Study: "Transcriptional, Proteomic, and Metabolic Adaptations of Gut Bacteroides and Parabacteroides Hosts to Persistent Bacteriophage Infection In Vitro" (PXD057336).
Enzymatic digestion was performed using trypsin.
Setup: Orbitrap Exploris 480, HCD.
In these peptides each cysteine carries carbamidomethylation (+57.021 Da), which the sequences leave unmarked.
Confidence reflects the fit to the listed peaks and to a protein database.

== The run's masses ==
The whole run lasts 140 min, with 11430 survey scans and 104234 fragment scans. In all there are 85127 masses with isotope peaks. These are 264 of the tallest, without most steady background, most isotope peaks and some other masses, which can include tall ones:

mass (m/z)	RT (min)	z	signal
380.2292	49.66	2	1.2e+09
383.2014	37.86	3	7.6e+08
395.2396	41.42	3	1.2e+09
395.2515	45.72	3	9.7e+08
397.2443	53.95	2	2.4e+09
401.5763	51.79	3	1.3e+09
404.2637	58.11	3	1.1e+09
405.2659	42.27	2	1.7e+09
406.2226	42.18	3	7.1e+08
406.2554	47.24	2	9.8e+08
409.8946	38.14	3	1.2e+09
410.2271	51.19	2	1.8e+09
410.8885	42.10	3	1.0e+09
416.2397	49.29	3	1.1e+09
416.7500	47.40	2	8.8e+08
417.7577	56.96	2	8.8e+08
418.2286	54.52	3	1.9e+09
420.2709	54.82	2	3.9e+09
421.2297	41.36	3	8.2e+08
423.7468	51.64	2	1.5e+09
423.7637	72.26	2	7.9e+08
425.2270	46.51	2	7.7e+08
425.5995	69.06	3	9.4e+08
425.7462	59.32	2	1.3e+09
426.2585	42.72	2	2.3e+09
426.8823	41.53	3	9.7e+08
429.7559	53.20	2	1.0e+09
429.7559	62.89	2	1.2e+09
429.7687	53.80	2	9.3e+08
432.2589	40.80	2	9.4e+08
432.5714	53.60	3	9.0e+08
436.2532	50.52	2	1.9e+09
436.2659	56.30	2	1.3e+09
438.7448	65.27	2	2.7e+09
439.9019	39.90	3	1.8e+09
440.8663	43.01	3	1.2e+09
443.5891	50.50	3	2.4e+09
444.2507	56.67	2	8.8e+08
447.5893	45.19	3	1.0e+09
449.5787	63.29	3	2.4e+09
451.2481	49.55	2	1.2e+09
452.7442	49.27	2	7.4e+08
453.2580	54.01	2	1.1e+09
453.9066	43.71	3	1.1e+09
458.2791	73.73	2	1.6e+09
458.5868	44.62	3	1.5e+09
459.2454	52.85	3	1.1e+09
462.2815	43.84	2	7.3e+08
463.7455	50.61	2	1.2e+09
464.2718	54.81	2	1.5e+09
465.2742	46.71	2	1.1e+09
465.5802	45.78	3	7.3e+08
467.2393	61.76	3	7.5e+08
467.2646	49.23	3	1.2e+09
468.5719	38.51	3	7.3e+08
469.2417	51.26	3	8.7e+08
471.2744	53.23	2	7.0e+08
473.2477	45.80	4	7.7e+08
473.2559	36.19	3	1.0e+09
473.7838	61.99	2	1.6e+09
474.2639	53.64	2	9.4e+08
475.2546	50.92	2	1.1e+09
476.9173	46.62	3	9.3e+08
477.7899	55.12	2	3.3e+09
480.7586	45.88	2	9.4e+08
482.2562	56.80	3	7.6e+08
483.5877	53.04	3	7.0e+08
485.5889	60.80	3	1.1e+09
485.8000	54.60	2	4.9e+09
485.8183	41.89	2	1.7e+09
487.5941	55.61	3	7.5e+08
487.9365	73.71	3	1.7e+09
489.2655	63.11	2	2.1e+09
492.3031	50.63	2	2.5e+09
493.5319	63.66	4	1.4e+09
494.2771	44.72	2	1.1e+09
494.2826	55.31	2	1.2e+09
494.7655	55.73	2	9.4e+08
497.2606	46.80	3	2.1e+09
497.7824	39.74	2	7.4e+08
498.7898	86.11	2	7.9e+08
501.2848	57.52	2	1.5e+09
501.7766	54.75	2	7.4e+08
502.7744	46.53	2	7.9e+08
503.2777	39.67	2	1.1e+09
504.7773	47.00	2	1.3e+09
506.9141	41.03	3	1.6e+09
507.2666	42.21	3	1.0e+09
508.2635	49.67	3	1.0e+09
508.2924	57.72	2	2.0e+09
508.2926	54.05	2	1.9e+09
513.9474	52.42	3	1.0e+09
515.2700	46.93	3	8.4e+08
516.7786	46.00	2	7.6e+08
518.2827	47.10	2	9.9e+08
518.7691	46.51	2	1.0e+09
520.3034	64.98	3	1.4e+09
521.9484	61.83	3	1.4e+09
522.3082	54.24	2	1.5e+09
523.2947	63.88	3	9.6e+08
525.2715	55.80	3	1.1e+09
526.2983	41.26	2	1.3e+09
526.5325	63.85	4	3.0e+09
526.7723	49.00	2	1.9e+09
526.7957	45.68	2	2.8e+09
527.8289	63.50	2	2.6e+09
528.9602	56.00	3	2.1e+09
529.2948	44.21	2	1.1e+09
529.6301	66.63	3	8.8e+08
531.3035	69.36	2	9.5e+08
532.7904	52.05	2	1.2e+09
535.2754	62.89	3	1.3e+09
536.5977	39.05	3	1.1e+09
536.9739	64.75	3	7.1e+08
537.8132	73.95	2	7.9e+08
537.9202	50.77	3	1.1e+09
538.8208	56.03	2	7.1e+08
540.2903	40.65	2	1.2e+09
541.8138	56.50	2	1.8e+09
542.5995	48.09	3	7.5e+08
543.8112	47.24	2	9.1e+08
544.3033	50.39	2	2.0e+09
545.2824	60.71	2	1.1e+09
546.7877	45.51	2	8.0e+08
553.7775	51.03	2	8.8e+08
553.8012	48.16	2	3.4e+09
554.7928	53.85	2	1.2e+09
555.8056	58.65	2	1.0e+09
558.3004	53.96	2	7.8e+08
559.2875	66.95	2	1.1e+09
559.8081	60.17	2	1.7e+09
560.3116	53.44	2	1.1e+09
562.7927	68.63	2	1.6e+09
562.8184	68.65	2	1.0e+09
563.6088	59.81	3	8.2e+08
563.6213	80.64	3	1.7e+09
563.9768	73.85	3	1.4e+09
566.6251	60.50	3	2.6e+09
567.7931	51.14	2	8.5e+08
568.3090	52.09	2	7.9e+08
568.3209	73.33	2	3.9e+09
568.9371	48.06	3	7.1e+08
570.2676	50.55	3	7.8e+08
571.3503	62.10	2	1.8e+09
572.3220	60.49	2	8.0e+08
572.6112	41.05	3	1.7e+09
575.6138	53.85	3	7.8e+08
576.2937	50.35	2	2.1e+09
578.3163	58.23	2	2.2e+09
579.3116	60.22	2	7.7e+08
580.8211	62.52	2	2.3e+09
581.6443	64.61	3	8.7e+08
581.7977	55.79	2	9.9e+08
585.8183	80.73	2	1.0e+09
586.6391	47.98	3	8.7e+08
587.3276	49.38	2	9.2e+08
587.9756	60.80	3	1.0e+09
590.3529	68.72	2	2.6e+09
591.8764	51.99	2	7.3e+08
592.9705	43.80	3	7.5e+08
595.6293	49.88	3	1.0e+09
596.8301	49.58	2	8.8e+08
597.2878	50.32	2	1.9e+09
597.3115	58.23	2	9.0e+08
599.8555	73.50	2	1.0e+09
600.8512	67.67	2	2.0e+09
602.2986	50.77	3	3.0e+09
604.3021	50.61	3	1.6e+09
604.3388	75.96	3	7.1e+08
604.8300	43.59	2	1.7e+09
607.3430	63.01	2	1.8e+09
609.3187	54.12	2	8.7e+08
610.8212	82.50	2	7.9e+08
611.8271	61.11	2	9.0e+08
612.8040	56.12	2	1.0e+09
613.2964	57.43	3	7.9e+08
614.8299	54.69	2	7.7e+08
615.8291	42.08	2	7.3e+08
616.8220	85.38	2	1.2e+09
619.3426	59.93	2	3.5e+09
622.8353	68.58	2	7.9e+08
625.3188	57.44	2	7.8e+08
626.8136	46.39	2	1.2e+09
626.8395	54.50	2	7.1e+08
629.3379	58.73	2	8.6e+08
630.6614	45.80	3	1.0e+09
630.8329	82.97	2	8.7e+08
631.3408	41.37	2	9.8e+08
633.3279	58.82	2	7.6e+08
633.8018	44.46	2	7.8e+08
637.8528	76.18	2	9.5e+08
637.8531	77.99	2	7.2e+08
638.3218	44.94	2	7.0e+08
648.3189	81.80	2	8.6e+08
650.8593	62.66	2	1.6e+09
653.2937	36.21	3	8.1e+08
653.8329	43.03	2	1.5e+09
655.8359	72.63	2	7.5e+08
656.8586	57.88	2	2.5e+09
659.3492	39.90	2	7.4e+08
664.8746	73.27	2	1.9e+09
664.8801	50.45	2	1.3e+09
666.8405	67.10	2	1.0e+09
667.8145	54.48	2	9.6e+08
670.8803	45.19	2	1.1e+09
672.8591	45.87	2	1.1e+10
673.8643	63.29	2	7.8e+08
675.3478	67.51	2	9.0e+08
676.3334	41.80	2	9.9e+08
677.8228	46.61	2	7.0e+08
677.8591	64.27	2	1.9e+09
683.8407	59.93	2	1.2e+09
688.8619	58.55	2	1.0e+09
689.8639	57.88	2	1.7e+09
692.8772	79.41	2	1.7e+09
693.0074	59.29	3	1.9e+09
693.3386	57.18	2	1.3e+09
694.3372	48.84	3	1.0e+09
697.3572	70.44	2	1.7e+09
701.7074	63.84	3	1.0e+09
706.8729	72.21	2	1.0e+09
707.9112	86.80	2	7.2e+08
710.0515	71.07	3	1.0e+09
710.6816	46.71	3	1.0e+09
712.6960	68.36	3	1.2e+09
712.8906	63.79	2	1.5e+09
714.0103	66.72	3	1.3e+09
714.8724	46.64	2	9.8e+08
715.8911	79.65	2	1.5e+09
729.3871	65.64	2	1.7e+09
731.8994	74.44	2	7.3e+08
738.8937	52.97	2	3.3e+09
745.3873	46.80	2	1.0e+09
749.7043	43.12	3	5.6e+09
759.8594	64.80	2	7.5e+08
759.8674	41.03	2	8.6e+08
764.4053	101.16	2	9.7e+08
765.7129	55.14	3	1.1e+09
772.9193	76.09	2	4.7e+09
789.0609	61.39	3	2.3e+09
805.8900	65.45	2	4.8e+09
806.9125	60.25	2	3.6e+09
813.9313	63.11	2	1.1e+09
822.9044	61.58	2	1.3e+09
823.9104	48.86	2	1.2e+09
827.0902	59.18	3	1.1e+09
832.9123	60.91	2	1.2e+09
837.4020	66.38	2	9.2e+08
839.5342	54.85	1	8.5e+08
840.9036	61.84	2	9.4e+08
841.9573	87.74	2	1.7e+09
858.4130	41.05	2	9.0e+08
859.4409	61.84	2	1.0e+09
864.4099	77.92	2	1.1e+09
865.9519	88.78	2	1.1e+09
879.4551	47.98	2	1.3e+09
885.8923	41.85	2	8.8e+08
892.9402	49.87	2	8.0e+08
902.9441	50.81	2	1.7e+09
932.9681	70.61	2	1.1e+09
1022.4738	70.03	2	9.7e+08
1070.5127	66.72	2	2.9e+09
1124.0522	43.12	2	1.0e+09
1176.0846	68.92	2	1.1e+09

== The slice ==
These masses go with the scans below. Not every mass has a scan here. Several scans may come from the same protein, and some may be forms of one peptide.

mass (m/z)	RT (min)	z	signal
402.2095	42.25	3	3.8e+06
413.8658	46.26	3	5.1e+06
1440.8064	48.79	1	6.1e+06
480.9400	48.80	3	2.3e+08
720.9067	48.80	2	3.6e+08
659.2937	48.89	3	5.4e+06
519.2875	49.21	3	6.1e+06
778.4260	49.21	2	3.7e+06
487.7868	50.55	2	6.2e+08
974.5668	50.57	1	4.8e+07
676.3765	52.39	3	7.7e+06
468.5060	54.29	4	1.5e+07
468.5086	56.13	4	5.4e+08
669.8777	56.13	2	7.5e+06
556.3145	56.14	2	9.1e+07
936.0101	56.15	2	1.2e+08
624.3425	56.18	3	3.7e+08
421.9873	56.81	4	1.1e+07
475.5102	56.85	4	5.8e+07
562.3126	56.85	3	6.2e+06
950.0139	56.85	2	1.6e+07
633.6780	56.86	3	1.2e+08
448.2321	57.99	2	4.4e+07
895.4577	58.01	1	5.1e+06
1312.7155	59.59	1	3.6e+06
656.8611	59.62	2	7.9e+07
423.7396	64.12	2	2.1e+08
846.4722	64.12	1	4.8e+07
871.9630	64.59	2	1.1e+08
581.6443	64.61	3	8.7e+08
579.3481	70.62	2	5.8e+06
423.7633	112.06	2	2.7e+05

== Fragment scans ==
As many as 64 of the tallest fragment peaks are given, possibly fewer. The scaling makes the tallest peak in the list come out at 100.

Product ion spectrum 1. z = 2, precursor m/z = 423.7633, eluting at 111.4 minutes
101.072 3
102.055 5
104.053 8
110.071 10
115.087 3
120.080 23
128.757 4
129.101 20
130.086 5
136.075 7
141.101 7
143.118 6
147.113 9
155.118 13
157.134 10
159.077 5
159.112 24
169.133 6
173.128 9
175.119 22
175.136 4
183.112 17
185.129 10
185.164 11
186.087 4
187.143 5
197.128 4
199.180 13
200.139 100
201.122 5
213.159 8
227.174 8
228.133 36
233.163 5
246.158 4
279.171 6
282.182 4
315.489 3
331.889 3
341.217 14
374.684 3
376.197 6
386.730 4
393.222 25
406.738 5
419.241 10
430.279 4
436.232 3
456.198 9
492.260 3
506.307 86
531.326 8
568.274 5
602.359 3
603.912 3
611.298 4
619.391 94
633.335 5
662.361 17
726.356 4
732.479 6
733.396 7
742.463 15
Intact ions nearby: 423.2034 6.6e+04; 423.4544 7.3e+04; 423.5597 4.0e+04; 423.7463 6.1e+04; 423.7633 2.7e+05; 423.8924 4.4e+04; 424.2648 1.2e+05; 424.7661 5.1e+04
Fragment ions:
175.119	y1
246.158	y2
393.222	y3
506.307	y4
619.391	y5
732.479	y6
228.133	b2
341.217	b3
376.197	y3-NH3
602.359	y5-NH3
200.139	a2
199.180	internal LI-CO
227.174	internal LI
120.080	imm(F)
Top candidate: NLILFAR
Match probability: 0.50
Also possible: NLIIFAR (0.50)
The I/L forms fit the peaks equally well.

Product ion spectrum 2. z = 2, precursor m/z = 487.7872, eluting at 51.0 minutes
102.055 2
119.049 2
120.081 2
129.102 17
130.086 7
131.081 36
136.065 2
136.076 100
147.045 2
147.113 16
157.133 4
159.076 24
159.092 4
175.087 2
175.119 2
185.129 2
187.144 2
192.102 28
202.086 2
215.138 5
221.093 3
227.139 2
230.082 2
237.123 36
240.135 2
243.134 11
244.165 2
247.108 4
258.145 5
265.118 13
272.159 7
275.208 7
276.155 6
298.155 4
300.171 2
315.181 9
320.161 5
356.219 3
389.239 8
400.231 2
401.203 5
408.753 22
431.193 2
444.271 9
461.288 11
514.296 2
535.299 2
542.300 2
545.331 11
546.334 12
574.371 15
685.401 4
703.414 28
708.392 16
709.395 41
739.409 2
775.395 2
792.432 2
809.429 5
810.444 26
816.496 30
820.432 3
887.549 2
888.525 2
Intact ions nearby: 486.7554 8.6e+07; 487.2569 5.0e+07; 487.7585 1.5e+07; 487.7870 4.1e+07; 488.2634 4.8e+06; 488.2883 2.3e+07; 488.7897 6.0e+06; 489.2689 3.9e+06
Fragment ions:
147.113	y1
275.208	y2
461.288	y3
574.371	y4
703.414	y5
816.496	y6
408.753	y6²⁺
444.271	y7²⁺
159.076	b2
272.159	b3
401.203	b4
129.102	y1-H2O
130.086	y1-NH3
685.401	y5-H2O
810.444	b7-H2O
131.081	a2
244.165	a3
356.219	internal LEI
542.300	internal LEIW
102.055	imm(E)
159.092	imm(W)
Top candidate: SALEIWKK
Match probability: 0.99

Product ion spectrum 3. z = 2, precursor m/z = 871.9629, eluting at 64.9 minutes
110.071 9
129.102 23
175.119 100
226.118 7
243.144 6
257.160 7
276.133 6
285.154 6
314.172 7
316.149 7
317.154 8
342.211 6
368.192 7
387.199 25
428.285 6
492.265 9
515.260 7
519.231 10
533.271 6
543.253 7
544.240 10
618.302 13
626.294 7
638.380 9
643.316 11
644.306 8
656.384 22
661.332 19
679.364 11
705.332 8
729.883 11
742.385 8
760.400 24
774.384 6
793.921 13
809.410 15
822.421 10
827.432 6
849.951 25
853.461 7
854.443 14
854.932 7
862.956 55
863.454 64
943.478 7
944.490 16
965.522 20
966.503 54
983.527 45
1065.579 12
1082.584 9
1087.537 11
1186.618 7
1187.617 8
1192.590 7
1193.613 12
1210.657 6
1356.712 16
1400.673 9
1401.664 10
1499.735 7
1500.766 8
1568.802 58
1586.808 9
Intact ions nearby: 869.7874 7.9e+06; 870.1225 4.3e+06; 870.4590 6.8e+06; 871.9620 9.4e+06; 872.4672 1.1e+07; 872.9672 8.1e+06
Fragment ions:
175.119	y1
387.199	y3
656.384	y5
983.527	y8
492.265	y8²⁺
1082.584	y9
1210.657	y10
679.364	y11²⁺
729.883	y12²⁺
1586.808	y14
793.921	y14²⁺
822.421	y15²⁺
285.154	b4
533.271	b6
661.332	b7
760.400	b8
1087.537	b11
1356.712	b13
1568.802	b15
638.380	y5-H2O
965.522	y8-H2O
966.503	y8-NH3
1065.579	y9-NH3
1193.613	y10-NH3
368.192	b5-H2O
515.260	b6-H2O
643.316	b7-H2O
644.306	b7-NH3
742.385	b8-H2O
129.102	a2
257.160	a4
862.956	p-H2O²⁺
863.454	p-NH3²⁺
276.133	internal FQ
Top candidate: VGGATFQVPTEIRPDR
Match probability: 0.99

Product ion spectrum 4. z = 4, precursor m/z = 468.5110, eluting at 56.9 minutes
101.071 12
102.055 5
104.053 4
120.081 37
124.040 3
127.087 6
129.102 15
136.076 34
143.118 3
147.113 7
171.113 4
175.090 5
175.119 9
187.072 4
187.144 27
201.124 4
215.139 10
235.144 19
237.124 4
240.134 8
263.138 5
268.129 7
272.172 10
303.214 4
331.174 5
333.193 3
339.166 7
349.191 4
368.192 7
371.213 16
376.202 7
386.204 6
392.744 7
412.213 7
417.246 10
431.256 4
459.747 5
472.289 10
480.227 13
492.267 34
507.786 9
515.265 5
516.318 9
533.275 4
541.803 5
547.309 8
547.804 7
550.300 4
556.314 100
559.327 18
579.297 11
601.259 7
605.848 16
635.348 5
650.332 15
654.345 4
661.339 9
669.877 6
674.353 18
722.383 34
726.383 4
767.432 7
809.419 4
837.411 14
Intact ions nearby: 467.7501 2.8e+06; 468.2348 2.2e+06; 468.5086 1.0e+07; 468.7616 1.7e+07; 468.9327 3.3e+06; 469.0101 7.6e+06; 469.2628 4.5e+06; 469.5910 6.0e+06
Against scan 3, this peptide measures about 128.10 Da heavier. Recurring here: that scan's b6 and b7. Shifted by that mass, divided by the ion's charge: that scan's y1 to 303.214 (y2 here), y8²⁺ to 556.314 (y9²⁺ here).
Fragment ions:
147.113	y1
303.214	y2
392.744	y6²⁺
507.786	y8²⁺
556.314	y9²⁺
371.213	y9³⁺
605.848	y10²⁺
669.877	y11²⁺
386.204	b5
533.275	b6
661.339	b7
547.309	y9-H2O²⁺
547.804	y9-NH3²⁺
368.192	b5-H2O
515.265	b6-H2O
129.102	a2
101.071	imm(Q)
102.055	imm(E)
120.081	imm(F)
Top candidate: VGGATFQVPTEIRPDRK
Match probability: 0.99

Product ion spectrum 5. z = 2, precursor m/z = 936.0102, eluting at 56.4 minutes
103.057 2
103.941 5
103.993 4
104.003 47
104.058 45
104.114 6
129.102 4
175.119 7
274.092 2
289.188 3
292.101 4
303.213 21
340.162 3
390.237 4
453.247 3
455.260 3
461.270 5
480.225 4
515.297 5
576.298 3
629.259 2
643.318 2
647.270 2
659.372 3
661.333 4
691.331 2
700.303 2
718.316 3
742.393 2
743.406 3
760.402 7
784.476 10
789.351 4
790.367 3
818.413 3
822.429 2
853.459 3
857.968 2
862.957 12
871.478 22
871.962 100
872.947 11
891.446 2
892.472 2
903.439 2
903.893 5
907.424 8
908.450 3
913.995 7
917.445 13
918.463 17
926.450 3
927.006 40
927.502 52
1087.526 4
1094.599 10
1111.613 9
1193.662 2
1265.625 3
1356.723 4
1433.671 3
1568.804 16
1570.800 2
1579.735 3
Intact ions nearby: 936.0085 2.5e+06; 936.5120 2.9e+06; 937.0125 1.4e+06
Relative to scan 3, the neutral mass is about 128.09 Da heavier. The peaks in common include scan 3's b7, b8, b11, b13 and b15. Moved by the same mass, divided by the ion's charge: scan 3's y1 to 303.213 (y2 here), y3 to 515.297 (y4 here), y5 to 784.476 (y6 here), y8 to 1111.613 (y9 here), y11²⁺ to 743.406 (y12²⁺ here).
Fragment ions:
303.213	y2
515.297	y4
784.476	y6
1111.613	y9
743.406	y12²⁺
857.968	y15²⁺
661.333	b7
760.402	b8
1087.526	b11
1356.723	b13
1568.804	b15
862.957	b16²⁺
1094.599	y9-NH3
1193.662	y10-NH3
643.318	b7-H2O
742.393	b8-H2O
129.102	a2
927.006	p-H2O²⁺
927.502	p-NH3²⁺
Top candidate: VGGATFQVPTEIRPDRK
Match probability: 0.99

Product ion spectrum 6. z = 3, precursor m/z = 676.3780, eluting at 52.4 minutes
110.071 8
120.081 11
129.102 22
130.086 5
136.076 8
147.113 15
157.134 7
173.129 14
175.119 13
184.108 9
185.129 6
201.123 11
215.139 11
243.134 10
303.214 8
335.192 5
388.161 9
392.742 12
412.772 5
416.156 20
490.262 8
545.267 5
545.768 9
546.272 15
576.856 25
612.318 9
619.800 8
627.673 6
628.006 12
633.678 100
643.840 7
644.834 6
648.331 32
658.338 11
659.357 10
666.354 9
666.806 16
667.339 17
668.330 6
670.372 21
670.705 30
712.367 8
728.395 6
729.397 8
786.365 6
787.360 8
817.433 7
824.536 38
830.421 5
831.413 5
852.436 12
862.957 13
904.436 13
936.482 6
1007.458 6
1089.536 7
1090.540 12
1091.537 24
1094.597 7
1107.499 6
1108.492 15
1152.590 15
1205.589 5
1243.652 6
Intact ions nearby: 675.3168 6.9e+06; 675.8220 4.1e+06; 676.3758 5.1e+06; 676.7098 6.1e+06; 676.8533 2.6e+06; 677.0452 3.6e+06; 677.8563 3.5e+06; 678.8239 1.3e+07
Compared with scan 4, the neutral mass is about 156.10 Da heavier. Shared peaks include scan 4's y1, y2 and y6²⁺. Moved by the same mass: that scan's b7 to 817.433 (b8 here).
Fragment ions:
147.113	y1
303.214	y2
392.742	y6²⁺
817.433	b8
1243.652	b12
862.957	b16²⁺
129.102	y1-H2O
130.086	y1-NH3
1094.597	y9-NH3
120.081	b2-NH3²⁺
670.372	p-H2O³⁺
670.705	p-NH3³⁺
Top candidate: RVGGATFQVPTEIRPDRK
Match probability: 0.60
Also possible: other (0.40)

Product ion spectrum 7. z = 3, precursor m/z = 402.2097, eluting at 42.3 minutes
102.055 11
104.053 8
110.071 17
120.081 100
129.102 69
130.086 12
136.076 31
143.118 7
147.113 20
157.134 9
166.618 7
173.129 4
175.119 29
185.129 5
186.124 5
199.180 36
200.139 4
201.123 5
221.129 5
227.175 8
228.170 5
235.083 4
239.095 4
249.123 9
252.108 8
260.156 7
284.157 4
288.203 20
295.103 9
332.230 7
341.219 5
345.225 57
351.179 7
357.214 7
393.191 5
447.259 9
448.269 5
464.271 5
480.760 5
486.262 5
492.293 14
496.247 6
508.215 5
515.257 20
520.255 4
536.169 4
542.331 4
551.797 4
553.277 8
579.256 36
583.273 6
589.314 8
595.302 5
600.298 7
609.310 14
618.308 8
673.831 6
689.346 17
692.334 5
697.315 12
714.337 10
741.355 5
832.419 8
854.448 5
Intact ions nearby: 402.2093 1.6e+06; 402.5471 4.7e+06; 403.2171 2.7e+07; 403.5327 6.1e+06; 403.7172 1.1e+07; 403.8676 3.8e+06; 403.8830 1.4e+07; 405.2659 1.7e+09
Fragment ions:
147.113	y1
332.230	y3
166.618	y3²⁺
447.259	y4
741.355	y6
854.448	y7
496.247	y8²⁺
553.277	y9²⁺
351.179	b3
464.271	b4
595.302	b5
129.102	y1-H2O
130.086	y1-NH3
186.124	a2
104.053	imm(M)
110.071	imm(H)
136.076	imm(Y)
Top candidate: VNHLMYDGKK
Match probability: 0.98

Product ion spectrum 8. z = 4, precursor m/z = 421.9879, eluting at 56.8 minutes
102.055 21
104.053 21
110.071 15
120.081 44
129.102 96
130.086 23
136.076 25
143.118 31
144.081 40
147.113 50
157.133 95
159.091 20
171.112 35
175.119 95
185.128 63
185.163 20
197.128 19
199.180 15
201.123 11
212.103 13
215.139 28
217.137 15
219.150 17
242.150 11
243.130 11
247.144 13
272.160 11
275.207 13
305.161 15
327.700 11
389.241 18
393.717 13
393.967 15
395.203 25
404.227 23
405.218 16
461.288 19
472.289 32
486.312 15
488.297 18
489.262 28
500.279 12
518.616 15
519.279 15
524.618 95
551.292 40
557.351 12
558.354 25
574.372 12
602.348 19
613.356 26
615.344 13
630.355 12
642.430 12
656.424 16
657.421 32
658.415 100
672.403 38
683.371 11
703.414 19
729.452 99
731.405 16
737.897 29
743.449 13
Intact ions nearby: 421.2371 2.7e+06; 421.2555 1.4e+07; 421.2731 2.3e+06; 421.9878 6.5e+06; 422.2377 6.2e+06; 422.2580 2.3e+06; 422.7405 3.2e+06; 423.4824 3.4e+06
Relative to scan 2, the neutral mass is about 710.36 Da heavier. The peaks in common include scan 2's y1, y2, y3, y4 and y5.
Fragment ions:
147.113	y1
275.207	y2
461.288	y3
574.372	y4
703.414	y5
737.897	y12²⁺
524.618	y13³⁺
393.717	y13⁴⁺
129.102	y1-H2O
130.086	y1-NH3
102.055	imm(E)
159.091	imm(W)
393.967	y13⁴⁺ 13C
Top candidate: LPNEEKSALEIWKK
Match probability: 0.99
Probably mixed in: IAGIVLEK [z=2] - b2 185.128, b3 242.150, y3 389.241, y6 658.415, y7 729.452

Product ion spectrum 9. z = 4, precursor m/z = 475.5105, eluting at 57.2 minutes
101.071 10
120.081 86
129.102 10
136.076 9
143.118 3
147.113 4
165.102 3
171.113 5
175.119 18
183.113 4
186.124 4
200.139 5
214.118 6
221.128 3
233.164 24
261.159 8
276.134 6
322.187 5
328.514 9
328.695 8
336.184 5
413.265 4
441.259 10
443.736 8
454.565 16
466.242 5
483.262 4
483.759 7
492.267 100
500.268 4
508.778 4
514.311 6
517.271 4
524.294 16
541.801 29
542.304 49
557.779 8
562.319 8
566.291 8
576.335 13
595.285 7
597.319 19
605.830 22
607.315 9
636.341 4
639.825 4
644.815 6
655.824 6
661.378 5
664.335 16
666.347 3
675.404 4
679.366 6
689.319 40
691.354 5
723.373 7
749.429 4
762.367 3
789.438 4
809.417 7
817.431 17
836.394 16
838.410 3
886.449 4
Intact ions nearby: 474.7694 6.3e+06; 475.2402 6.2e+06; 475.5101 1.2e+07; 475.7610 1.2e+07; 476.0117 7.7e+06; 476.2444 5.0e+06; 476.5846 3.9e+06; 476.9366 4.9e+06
Against scan 3, this peptide measures about 156.10 Da heavier. The peaks in common include scan 3's y1, y8²⁺ and y11²⁺. Shifted by that mass: that scan's b4 to 441.259 (b5 here), b7 to 817.431 (b8 here).
Fragment ions:
175.119	y1
328.695	y5²⁺
443.736	y7²⁺
492.267	y8²⁺
328.514	y8³⁺
541.801	y9²⁺
605.830	y10²⁺
679.366	y11²⁺
441.259	b5
542.304	b6
817.431	b8
483.262	y8-H2O²⁺
483.759	y8-NH3²⁺
597.319	y10-NH3²⁺
120.081	b2-NH3²⁺
524.294	b6-H2O
336.184	b7-H2O²⁺
413.265	a5
514.311	a6
789.438	a8
214.118	internal VGG
276.134	internal FQ
101.071	imm(Q)
Top candidate: RVGGATFQVPTEIRPDR
Match probability: 0.99

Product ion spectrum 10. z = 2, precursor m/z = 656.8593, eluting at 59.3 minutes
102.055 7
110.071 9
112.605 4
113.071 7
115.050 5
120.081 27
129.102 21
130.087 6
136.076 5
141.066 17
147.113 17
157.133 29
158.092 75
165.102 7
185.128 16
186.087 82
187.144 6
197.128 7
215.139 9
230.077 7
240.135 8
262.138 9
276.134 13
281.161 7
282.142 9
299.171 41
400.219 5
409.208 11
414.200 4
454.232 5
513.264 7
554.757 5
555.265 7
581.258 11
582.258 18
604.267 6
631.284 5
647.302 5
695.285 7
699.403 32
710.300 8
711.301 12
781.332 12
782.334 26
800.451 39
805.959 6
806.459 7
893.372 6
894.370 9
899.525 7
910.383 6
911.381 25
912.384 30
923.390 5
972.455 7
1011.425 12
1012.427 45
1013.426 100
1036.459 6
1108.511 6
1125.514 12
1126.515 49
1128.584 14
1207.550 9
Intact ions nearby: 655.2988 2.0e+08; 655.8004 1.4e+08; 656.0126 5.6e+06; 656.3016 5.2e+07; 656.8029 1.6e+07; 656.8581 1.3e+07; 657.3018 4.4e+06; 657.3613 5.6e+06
Fragment ions:
147.113	y1
699.403	y6
800.451	y7
899.525	y8
1128.584	y10
185.128	b2
414.200	b4
513.264	b5
129.102	y1-H2O
130.087	y1-NH3
282.142	b3-H2O
157.133	a2
102.055	imm(E)
Top candidate: ALDNVTPQVEVK
Match probability: 0.90
Probably mixed in: NALTEAEGDFDK [z=2] - b2 186.087, y2 262.138, b3 299.171, b4 400.219, y3 409.208, y5 581.258, y6 710.300, y7 781.332, y8 910.383, y9 1011.425

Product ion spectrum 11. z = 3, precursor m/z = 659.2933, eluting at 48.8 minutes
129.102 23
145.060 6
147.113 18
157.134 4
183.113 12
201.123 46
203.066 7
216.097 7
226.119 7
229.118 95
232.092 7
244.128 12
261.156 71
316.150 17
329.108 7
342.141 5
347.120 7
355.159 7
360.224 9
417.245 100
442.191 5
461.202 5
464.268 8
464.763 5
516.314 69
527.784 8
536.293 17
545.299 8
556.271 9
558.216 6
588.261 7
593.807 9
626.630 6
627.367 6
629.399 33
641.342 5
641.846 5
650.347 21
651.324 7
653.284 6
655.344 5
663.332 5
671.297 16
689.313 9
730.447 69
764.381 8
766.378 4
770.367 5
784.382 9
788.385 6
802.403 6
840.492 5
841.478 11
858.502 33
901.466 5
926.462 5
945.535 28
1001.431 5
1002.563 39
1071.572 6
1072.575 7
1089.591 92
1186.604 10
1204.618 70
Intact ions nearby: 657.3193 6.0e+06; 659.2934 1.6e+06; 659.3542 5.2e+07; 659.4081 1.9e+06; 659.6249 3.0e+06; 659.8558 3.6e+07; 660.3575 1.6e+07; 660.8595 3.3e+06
Fragment ions: none made
Top candidate: unidentified
Seems to contain ions of: IDSGSQTIVGVNK [z=2] - y1 147.113, b2 229.118, y2 261.156, b3 316.150, y3 360.224, y4 417.245, y5 516.314, b6 588.261, y6 629.399, b7 689.313, y7 730.447, y8 858.502, b9 901.466, y9 945.535, y10 1002.563, y11 1089.591, y12 1204.618

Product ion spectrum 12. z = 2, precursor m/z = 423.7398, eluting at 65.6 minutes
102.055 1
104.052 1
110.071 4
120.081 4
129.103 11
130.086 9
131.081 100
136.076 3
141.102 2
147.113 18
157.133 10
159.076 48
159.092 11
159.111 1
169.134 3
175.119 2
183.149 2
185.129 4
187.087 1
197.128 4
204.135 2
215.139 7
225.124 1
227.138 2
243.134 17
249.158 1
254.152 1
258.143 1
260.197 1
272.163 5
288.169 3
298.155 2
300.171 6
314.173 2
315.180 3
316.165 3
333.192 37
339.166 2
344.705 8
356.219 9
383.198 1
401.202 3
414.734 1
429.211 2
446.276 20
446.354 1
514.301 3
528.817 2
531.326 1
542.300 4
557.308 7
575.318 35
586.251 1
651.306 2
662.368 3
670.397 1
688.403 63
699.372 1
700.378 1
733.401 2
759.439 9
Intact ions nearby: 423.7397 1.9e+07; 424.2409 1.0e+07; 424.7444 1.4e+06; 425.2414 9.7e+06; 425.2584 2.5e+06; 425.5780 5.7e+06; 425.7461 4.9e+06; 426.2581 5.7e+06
Compared with scan 2, this peptide measures about 128.09 Da lighter. Recurring here: that scan's b2, b3, b4 and y1. Moved by the same mass, divided by the ion's charge: scan 2's y3 to 333.192 (y2 here), y4 to 446.276 (y3 here), y5 to 575.318 (y4 here), y6 to 688.403 (y5 here), y6²⁺ to 344.705 (y5²⁺ here).
Fragment ions:
147.113	y1
333.192	y2
446.276	y3
575.318	y4
688.403	y5
344.705	y5²⁺
759.439	y6
159.076	b2
272.163	b3
401.202	b4
129.103	y1-H2O
130.086	y1-NH3
315.180	y2-H2O
316.165	y2-NH3
557.308	y4-H2O
670.397	y5-H2O
254.152	b3-H2O
131.081	a2
414.734	p-H2O²⁺
157.133	internal AL-CO
185.129	internal AL
215.139	internal LE-CO
225.124	internal LE-H2O
243.134	internal LE
300.171	internal IW
314.173	internal ALE
356.219	internal LEI
429.211	internal EIW
542.300	internal LEIW
102.055	imm(E)
159.092	imm(W)
Top candidate: SALEIWK
Match probability: 0.99

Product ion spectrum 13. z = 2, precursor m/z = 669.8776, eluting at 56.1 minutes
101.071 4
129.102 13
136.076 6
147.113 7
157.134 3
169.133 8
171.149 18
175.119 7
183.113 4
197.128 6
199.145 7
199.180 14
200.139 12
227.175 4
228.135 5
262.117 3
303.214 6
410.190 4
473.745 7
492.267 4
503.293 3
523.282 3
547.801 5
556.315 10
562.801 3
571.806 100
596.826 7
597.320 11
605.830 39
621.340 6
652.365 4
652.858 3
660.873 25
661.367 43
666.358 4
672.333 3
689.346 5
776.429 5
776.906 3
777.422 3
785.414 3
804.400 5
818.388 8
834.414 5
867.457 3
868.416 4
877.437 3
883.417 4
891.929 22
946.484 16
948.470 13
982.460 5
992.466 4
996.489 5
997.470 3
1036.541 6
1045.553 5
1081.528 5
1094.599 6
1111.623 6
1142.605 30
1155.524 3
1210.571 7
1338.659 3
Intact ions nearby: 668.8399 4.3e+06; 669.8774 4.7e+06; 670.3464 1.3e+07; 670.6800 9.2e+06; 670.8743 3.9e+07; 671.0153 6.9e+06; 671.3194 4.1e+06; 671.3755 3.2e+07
Fragment ions:
147.113	y1
303.214	y2
1111.623	y9
556.315	y9²⁺
228.135	b2
1036.541	b9
596.826	b10²⁺
129.102	y1-H2O
1094.599	y9-NH3
547.801	y9-NH3²⁺
101.071	a1
200.139	a2
660.873	p-H2O²⁺
661.367	p-NH3²⁺
Top candidate: QVPTEIRPDRK
Match probability: 0.30
Also possible: other (0.70)

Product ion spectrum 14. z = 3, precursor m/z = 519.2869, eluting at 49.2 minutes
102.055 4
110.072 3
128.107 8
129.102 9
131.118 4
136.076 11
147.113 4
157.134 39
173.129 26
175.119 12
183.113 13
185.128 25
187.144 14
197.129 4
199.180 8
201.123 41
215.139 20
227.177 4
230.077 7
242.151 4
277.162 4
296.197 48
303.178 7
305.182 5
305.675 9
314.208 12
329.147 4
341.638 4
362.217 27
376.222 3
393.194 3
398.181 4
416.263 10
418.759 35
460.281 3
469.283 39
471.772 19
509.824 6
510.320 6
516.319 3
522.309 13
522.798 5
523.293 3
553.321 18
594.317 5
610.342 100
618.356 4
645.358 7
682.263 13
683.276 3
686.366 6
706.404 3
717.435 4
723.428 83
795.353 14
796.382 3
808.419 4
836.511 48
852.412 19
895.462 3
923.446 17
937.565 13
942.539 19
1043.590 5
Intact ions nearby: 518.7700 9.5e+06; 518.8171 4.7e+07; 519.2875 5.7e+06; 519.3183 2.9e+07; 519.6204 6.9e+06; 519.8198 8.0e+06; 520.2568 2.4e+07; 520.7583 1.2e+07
Compared with scan 10, this peptide measures about 243.13 Da heavier. Recurring here: that scan's b2. Moved by the same mass: that scan's y6 to 942.539 (y8 here), y7 to 1043.590 (y9 here).
Fragment ions:
175.119	y1
618.356	y5
942.539	y8
471.772	y8²⁺
1043.590	y9
686.366	y12²⁺
185.128	b2
157.134	a2
102.055	imm(E)
Top candidate: ALDNVTPQVEVKSR
Match probability: 0.90
Probably mixed in: VTILGHLQR [z=2] - b2 201.123, y2 303.178, b3 314.208, y3 416.263, y4 553.321, y5 610.342, y6 723.428, y7 836.511, y8 937.565

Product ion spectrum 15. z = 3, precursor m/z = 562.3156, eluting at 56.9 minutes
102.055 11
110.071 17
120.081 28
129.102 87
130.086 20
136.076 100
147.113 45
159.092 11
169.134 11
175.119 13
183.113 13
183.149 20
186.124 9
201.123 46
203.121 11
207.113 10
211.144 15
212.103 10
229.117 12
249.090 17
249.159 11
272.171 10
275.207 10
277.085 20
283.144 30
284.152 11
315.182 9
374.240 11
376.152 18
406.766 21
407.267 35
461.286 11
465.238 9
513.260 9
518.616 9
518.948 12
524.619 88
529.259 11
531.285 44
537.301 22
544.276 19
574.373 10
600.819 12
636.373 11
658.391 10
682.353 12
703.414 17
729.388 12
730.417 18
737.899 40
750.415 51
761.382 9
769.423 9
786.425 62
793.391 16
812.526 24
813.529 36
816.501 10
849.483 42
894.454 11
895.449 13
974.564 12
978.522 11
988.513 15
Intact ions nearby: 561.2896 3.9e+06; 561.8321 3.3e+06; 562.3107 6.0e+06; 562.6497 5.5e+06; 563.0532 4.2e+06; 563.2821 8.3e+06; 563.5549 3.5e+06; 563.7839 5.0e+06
The same neutral mass as scan 8, at another charge and at about the same time. Shared peaks include that scan's y1, y2, y3, y4, y5, y12²⁺ and y13³⁺.
Fragment ions:
147.113	y1
275.207	y2
461.286	y3
574.373	y4
703.414	y5
816.501	y6
974.564	y8
737.899	y12²⁺
786.425	y13²⁺
524.619	y13³⁺
211.144	b2
129.102	y1-H2O
130.086	y1-NH3
729.388	y12-NH3²⁺
183.149	a2
102.055	imm(E)
159.092	imm(W)
Top candidate: LPNEEKSALEIWKK
Match probability: 0.99
Probably mixed in: M[Oxidation]EVNVYNIK [z=2] - b2 277.085, y3 374.240, b3 376.152, y4 537.301, y5 636.373, y6 750.415, y7 849.483, y8 978.522

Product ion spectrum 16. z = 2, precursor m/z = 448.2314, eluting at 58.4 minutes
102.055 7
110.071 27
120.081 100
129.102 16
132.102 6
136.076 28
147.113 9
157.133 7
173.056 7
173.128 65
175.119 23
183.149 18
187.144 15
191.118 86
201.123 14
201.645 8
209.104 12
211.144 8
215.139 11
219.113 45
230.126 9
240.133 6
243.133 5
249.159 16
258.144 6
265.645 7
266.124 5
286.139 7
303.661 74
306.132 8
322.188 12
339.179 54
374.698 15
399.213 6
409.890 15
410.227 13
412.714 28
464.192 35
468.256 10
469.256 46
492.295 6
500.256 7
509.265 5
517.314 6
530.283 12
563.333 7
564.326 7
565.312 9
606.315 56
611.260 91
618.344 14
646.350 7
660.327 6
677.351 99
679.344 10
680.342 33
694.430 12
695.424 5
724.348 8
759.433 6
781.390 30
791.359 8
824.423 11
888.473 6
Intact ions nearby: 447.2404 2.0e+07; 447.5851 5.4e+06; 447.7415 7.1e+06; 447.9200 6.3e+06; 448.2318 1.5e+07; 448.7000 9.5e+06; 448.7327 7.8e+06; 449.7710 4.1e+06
Fragment ions:
322.188	y2
469.256	y3
606.315	y4
303.661	y4²⁺
677.351	y5
339.179	y5²⁺
824.423	y6
412.714	y6²⁺
219.113	b2
660.327	y5-NH3
191.118	a2
209.104	internal AH
110.071	imm(H)
120.081	imm(F)
Top candidate: AFAHFRF
Match probability: 0.99
Probably mixed in: DGLFCER [z=2] - b2 173.056, y1 175.119, b3 286.139, y3 464.192, y4 611.260, y5 724.348

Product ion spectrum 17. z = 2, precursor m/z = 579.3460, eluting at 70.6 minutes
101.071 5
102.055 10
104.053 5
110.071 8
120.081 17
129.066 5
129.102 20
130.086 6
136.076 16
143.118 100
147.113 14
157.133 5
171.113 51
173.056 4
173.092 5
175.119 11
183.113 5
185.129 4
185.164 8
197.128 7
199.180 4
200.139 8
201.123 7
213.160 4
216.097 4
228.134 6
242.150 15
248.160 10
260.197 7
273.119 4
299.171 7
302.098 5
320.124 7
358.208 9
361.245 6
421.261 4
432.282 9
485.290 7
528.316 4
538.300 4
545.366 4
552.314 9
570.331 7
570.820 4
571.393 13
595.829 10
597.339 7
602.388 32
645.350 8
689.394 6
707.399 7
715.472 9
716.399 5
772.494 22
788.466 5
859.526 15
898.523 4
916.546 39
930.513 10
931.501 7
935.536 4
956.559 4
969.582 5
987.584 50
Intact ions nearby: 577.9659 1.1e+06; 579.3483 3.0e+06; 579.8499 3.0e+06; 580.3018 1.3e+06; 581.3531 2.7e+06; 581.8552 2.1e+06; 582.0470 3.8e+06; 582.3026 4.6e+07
Fragment ions:
147.113	y1
248.160	y2
361.245	y3
432.282	y4
545.366	y5
602.388	y6
715.472	y7
772.494	y8
859.526	y9
916.546	y10
987.584	y11
171.113	b2
242.150	b3
299.171	b4
129.102	y1-H2O
130.086	y1-NH3
421.261	y9-H2O²⁺
969.582	y11-H2O
485.290	y11-H2O²⁺
538.300	b7-H2O
143.118	a2
101.071	internal AG-CO
129.066	internal AG
157.133	internal IA-CO
185.129	internal IA
216.097	internal AGS
228.134	internal GIG
273.119	internal AGSG
Top candidate: GIAGSGIGLALTK
Match probability: 0.99
Probably mixed in: DGEFVSPAFVASKEVR [z=3] - b2 173.056, y1 175.119, b3 302.098, y6 689.394, y7 788.466, y8 935.536

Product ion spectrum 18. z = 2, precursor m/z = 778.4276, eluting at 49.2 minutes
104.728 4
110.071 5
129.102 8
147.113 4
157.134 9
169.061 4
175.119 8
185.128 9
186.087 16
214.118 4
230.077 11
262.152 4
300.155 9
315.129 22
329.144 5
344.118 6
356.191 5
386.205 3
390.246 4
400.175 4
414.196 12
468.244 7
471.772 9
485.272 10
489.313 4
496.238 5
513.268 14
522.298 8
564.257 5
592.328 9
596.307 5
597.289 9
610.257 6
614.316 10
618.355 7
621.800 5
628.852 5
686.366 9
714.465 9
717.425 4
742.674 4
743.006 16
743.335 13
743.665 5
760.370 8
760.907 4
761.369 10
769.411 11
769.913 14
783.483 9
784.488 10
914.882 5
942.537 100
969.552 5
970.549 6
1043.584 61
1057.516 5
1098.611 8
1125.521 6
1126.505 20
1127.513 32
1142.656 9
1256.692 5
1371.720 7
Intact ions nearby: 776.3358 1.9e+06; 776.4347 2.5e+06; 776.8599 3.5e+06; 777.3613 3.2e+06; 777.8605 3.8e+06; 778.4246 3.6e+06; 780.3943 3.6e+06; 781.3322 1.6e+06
Same neutral mass as scan 14, in a different charge state and at about the same time. Recurring here: scan 14's b2, y1, y5, y8, y8²⁺, y9 and y12²⁺.
Fragment ions:
175.119	y1
262.152	y2
390.246	y3
489.313	y4
618.355	y5
717.425	y6
942.537	y8
471.772	y8²⁺
1043.584	y9
522.298	y9²⁺
1142.656	y10
1256.692	y11
628.852	y11²⁺
1371.720	y12
686.366	y12²⁺
185.128	b2
300.155	b3
414.196	b4
513.268	b5
614.316	b6
496.238	b5-NH3
596.307	b6-H2O
597.289	b6-NH3
157.134	a2
386.205	a4
485.272	a5
769.411	p-H2O²⁺
769.913	p-NH3²⁺
214.118	internal NV
230.077	internal DN
329.144	internal DNV
Top candidate: ALDNVTPQVEVKSR
Match probability: 0.99

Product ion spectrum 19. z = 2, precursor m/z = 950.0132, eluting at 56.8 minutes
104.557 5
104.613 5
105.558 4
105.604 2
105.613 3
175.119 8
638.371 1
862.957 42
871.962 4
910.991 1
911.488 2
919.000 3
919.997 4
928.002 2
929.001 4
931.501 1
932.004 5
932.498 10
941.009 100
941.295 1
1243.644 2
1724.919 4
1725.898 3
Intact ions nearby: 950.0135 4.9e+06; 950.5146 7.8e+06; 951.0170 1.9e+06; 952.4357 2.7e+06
Compared with scan 3, this peptide measures about 156.10 Da heavier. Shared peaks include that scan's y1. Shifted by that mass, divided by the ion's charge: scan 3's b11 to 1243.644 (b12 here), b15 to 1724.919 (b16 here), y14²⁺ to 871.962 (y16²⁺ here).
Fragment ions:
175.119	y1
871.962	y16²⁺
1243.644	b12
1724.919	b16
862.957	b16²⁺
638.371	y5-H2O
1725.898	y16-NH3
941.009	p-H2O²⁺
Top candidate: RVGGATFQVPTEIRPDR
Match probability: 0.60
Also possible: other (0.40)

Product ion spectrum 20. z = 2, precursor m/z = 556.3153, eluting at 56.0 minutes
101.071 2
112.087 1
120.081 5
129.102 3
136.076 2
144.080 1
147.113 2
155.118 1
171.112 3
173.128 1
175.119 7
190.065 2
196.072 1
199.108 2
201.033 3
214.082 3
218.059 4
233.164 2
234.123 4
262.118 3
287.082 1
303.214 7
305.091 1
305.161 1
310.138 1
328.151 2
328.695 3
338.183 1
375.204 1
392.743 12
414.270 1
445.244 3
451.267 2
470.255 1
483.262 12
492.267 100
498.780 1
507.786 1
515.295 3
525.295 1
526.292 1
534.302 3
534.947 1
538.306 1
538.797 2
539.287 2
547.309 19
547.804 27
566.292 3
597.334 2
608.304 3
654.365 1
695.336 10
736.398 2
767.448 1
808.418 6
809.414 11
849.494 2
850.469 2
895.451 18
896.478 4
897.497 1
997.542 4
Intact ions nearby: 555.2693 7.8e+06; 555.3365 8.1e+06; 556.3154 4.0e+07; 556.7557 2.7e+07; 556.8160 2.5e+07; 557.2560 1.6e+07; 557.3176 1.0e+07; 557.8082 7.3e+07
Relative to scan 5, this peptide measures about 759.39 Da lighter. The two peak together, so the shorter may have broken off the longer in the ion source. Shared peaks include scan 5's y2 and y4. Shifted by that mass, divided by the ion's charge: that scan's b13 to 597.334 (b5 here), b15 to 809.414 (b7 here), b16²⁺ to 483.262 (b8²⁺ here).
Fragment ions:
147.113	y1
303.214	y2
515.295	y4
392.743	y6²⁺
507.786	y8²⁺
199.108	b2
328.151	b3
597.334	b5
809.414	b7
483.262	b8²⁺
129.102	y1-H2O
654.365	y5-NH3
767.448	y6-NH3
997.542	y8-NH3
498.780	y8-H2O²⁺
310.138	b3-H2O
171.112	a2
547.309	p-H2O²⁺
547.804	p-NH3²⁺
112.087	imm(R-NH3)
Top candidate: PTEIRPDRK
Match probability: 0.99

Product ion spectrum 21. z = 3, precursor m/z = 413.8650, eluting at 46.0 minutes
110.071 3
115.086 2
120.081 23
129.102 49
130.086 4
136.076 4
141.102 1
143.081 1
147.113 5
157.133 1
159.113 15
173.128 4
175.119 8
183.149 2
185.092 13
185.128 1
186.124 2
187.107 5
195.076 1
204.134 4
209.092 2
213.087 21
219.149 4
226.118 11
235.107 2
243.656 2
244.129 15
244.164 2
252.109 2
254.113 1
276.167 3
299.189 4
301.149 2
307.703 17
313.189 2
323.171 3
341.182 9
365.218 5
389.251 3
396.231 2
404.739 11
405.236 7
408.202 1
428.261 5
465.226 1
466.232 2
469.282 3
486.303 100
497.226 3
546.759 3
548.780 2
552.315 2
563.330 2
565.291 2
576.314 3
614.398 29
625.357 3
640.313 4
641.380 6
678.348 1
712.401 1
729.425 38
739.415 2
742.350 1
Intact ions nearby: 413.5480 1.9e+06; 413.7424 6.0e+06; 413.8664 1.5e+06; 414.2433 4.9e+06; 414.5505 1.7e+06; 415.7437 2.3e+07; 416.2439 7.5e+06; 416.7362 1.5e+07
Fragment ions:
147.113	y1
204.134	y2
742.350	y6
497.226	y8²⁺
546.759	y9²⁺
129.102	y1-H2O
130.086	y1-NH3
186.124	y2-H2O
187.107	y2-NH3
301.149	y3-H2O
678.348	y6-CH4SO
465.226	y8-CH4SO²⁺
219.149	a2
110.071	imm(H)
120.081	imm(F)
136.076	imm(Y)
Top candidate: FVNHLM[Oxidation]YDGK
Match probability: 0.90

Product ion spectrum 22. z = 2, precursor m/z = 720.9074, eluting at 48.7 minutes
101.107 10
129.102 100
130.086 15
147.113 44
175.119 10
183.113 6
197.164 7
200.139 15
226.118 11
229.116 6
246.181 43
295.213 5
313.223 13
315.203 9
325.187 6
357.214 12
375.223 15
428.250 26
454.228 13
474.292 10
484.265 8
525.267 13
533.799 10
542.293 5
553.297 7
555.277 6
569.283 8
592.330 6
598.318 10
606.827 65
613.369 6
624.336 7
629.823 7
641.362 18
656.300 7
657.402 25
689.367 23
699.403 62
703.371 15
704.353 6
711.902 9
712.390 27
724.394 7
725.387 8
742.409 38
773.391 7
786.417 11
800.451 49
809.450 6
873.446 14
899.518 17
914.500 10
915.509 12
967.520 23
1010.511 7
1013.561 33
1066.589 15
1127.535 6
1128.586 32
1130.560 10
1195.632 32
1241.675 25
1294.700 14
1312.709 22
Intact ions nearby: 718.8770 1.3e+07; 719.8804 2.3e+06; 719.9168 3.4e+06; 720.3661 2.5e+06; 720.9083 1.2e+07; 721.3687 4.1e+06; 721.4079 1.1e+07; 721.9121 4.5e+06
Compared with scan 10, this peptide measures about 128.10 Da heavier. Recurring here: that scan's y1, y6, y7, y8 and y10. Shifted by that mass: that scan's b2 to 313.223 (b3 here), b4 to 542.293 (b5 here), b5 to 641.362 (b6 here).
Fragment ions:
147.113	y1
246.181	y2
375.223	y3
474.292	y4
699.403	y6
800.451	y7
899.518	y8
1013.561	y9
1128.586	y10
1241.675	y11
1312.709	y12
200.139	b2
313.223	b3
428.250	b4
542.293	b5
641.362	b6
742.409	b7
967.520	b9
484.265	b9²⁺
1066.589	b10
533.799	b10²⁺
1195.632	b11
598.318	b11²⁺
1294.700	b12
129.102	y1-H2O
130.086	y1-NH3
357.214	y3-H2O
183.113	b2-NH3
295.213	b3-H2O
525.267	b5-NH3
624.336	b6-NH3
724.394	b7-H2O
725.387	b7-NH3
101.107	a1
613.369	a6
711.902	p-H2O²⁺
712.390	p-NH3²⁺
226.118	internal PQ
229.116	internal LD
325.187	internal PQV
454.228	internal PQVE
553.297	internal PQVEV
Top candidate: KALDNVTPQVEVK
Match probability: 0.99
Probably mixed in: VGGAFHSPLM[Oxidation]NPAK [z=2] - y3 315.203, b6 569.283, y6 689.367, y7 786.417, y8 873.446, y9 1010.511, b11 1127.535

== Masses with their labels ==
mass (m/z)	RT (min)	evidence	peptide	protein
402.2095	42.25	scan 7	VNHLMYDGKK	rpsG
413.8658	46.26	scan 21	FVNHLM[Oxidation]YDGK	rpsG
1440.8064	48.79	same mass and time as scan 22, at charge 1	KALDNVTPQVEVK	rpsG
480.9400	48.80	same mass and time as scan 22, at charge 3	KALDNVTPQVEVK	rpsG
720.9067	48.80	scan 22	KALDNVTPQVEVK	rpsG
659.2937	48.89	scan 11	no label	-
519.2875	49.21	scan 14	ALDNVTPQVEVKSR	rpsG
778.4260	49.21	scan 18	ALDNVTPQVEVKSR	rpsG
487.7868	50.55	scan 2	SALEIWKK	rpsG
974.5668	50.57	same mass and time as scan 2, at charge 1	SALEIWKK	rpsG
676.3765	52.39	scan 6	RVGGATFQVPTEIRPDRK (uncertain)	rpsG, if the peptide is right
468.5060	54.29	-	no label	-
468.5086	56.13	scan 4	VGGATFQVPTEIRPDRK	rpsG
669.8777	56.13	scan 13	QVPTEIRPDRK (only a guess)	rpsG, if the peptide is right
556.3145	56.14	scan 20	PTEIRPDRK	rpsG
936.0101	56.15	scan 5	VGGATFQVPTEIRPDRK	rpsG
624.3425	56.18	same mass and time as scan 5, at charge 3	VGGATFQVPTEIRPDRK	rpsG
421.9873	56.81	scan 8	LPNEEKSALEIWKK	rpsG
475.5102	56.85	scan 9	RVGGATFQVPTEIRPDR	rpsG
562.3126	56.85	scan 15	LPNEEKSALEIWKK	rpsG
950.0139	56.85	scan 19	RVGGATFQVPTEIRPDR (uncertain)	rpsG, if the peptide is right
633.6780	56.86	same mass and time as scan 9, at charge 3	RVGGATFQVPTEIRPDR	rpsG
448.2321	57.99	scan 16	AFAHFRF	rpsG
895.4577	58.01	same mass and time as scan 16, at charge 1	AFAHFRF	rpsG
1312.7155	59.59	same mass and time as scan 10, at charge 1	ALDNVTPQVEVK	rpsG
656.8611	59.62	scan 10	ALDNVTPQVEVK	rpsG
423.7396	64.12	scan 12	SALEIWK	rpsG
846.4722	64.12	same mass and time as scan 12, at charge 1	SALEIWK	rpsG
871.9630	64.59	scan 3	VGGATFQVPTEIRPDR	rpsG
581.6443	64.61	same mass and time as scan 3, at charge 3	VGGATFQVPTEIRPDR	rpsG
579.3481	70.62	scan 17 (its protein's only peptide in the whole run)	GIAGSGIGLALTK	histidine kinase (A0A4Q5HDZ9) (rests on one peptide)
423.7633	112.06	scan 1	NLILFAR (I or L uncertain)	rpsG

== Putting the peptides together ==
- Scans 1, 2, 3, 4, 5, 7, 8, 9, 10, 12, 14, 15, 16, 18, 20, 21 and 22: 14 peptides of Small ribosomal subunit protein uS7 (rpsG, Q8A473, Bacteroides thetaiotaomicron). These scans cover residues 25-35, 53-98, 105-111 and 152-158 of its 158 residues. Scans 6, 13 and 19 may belong here too.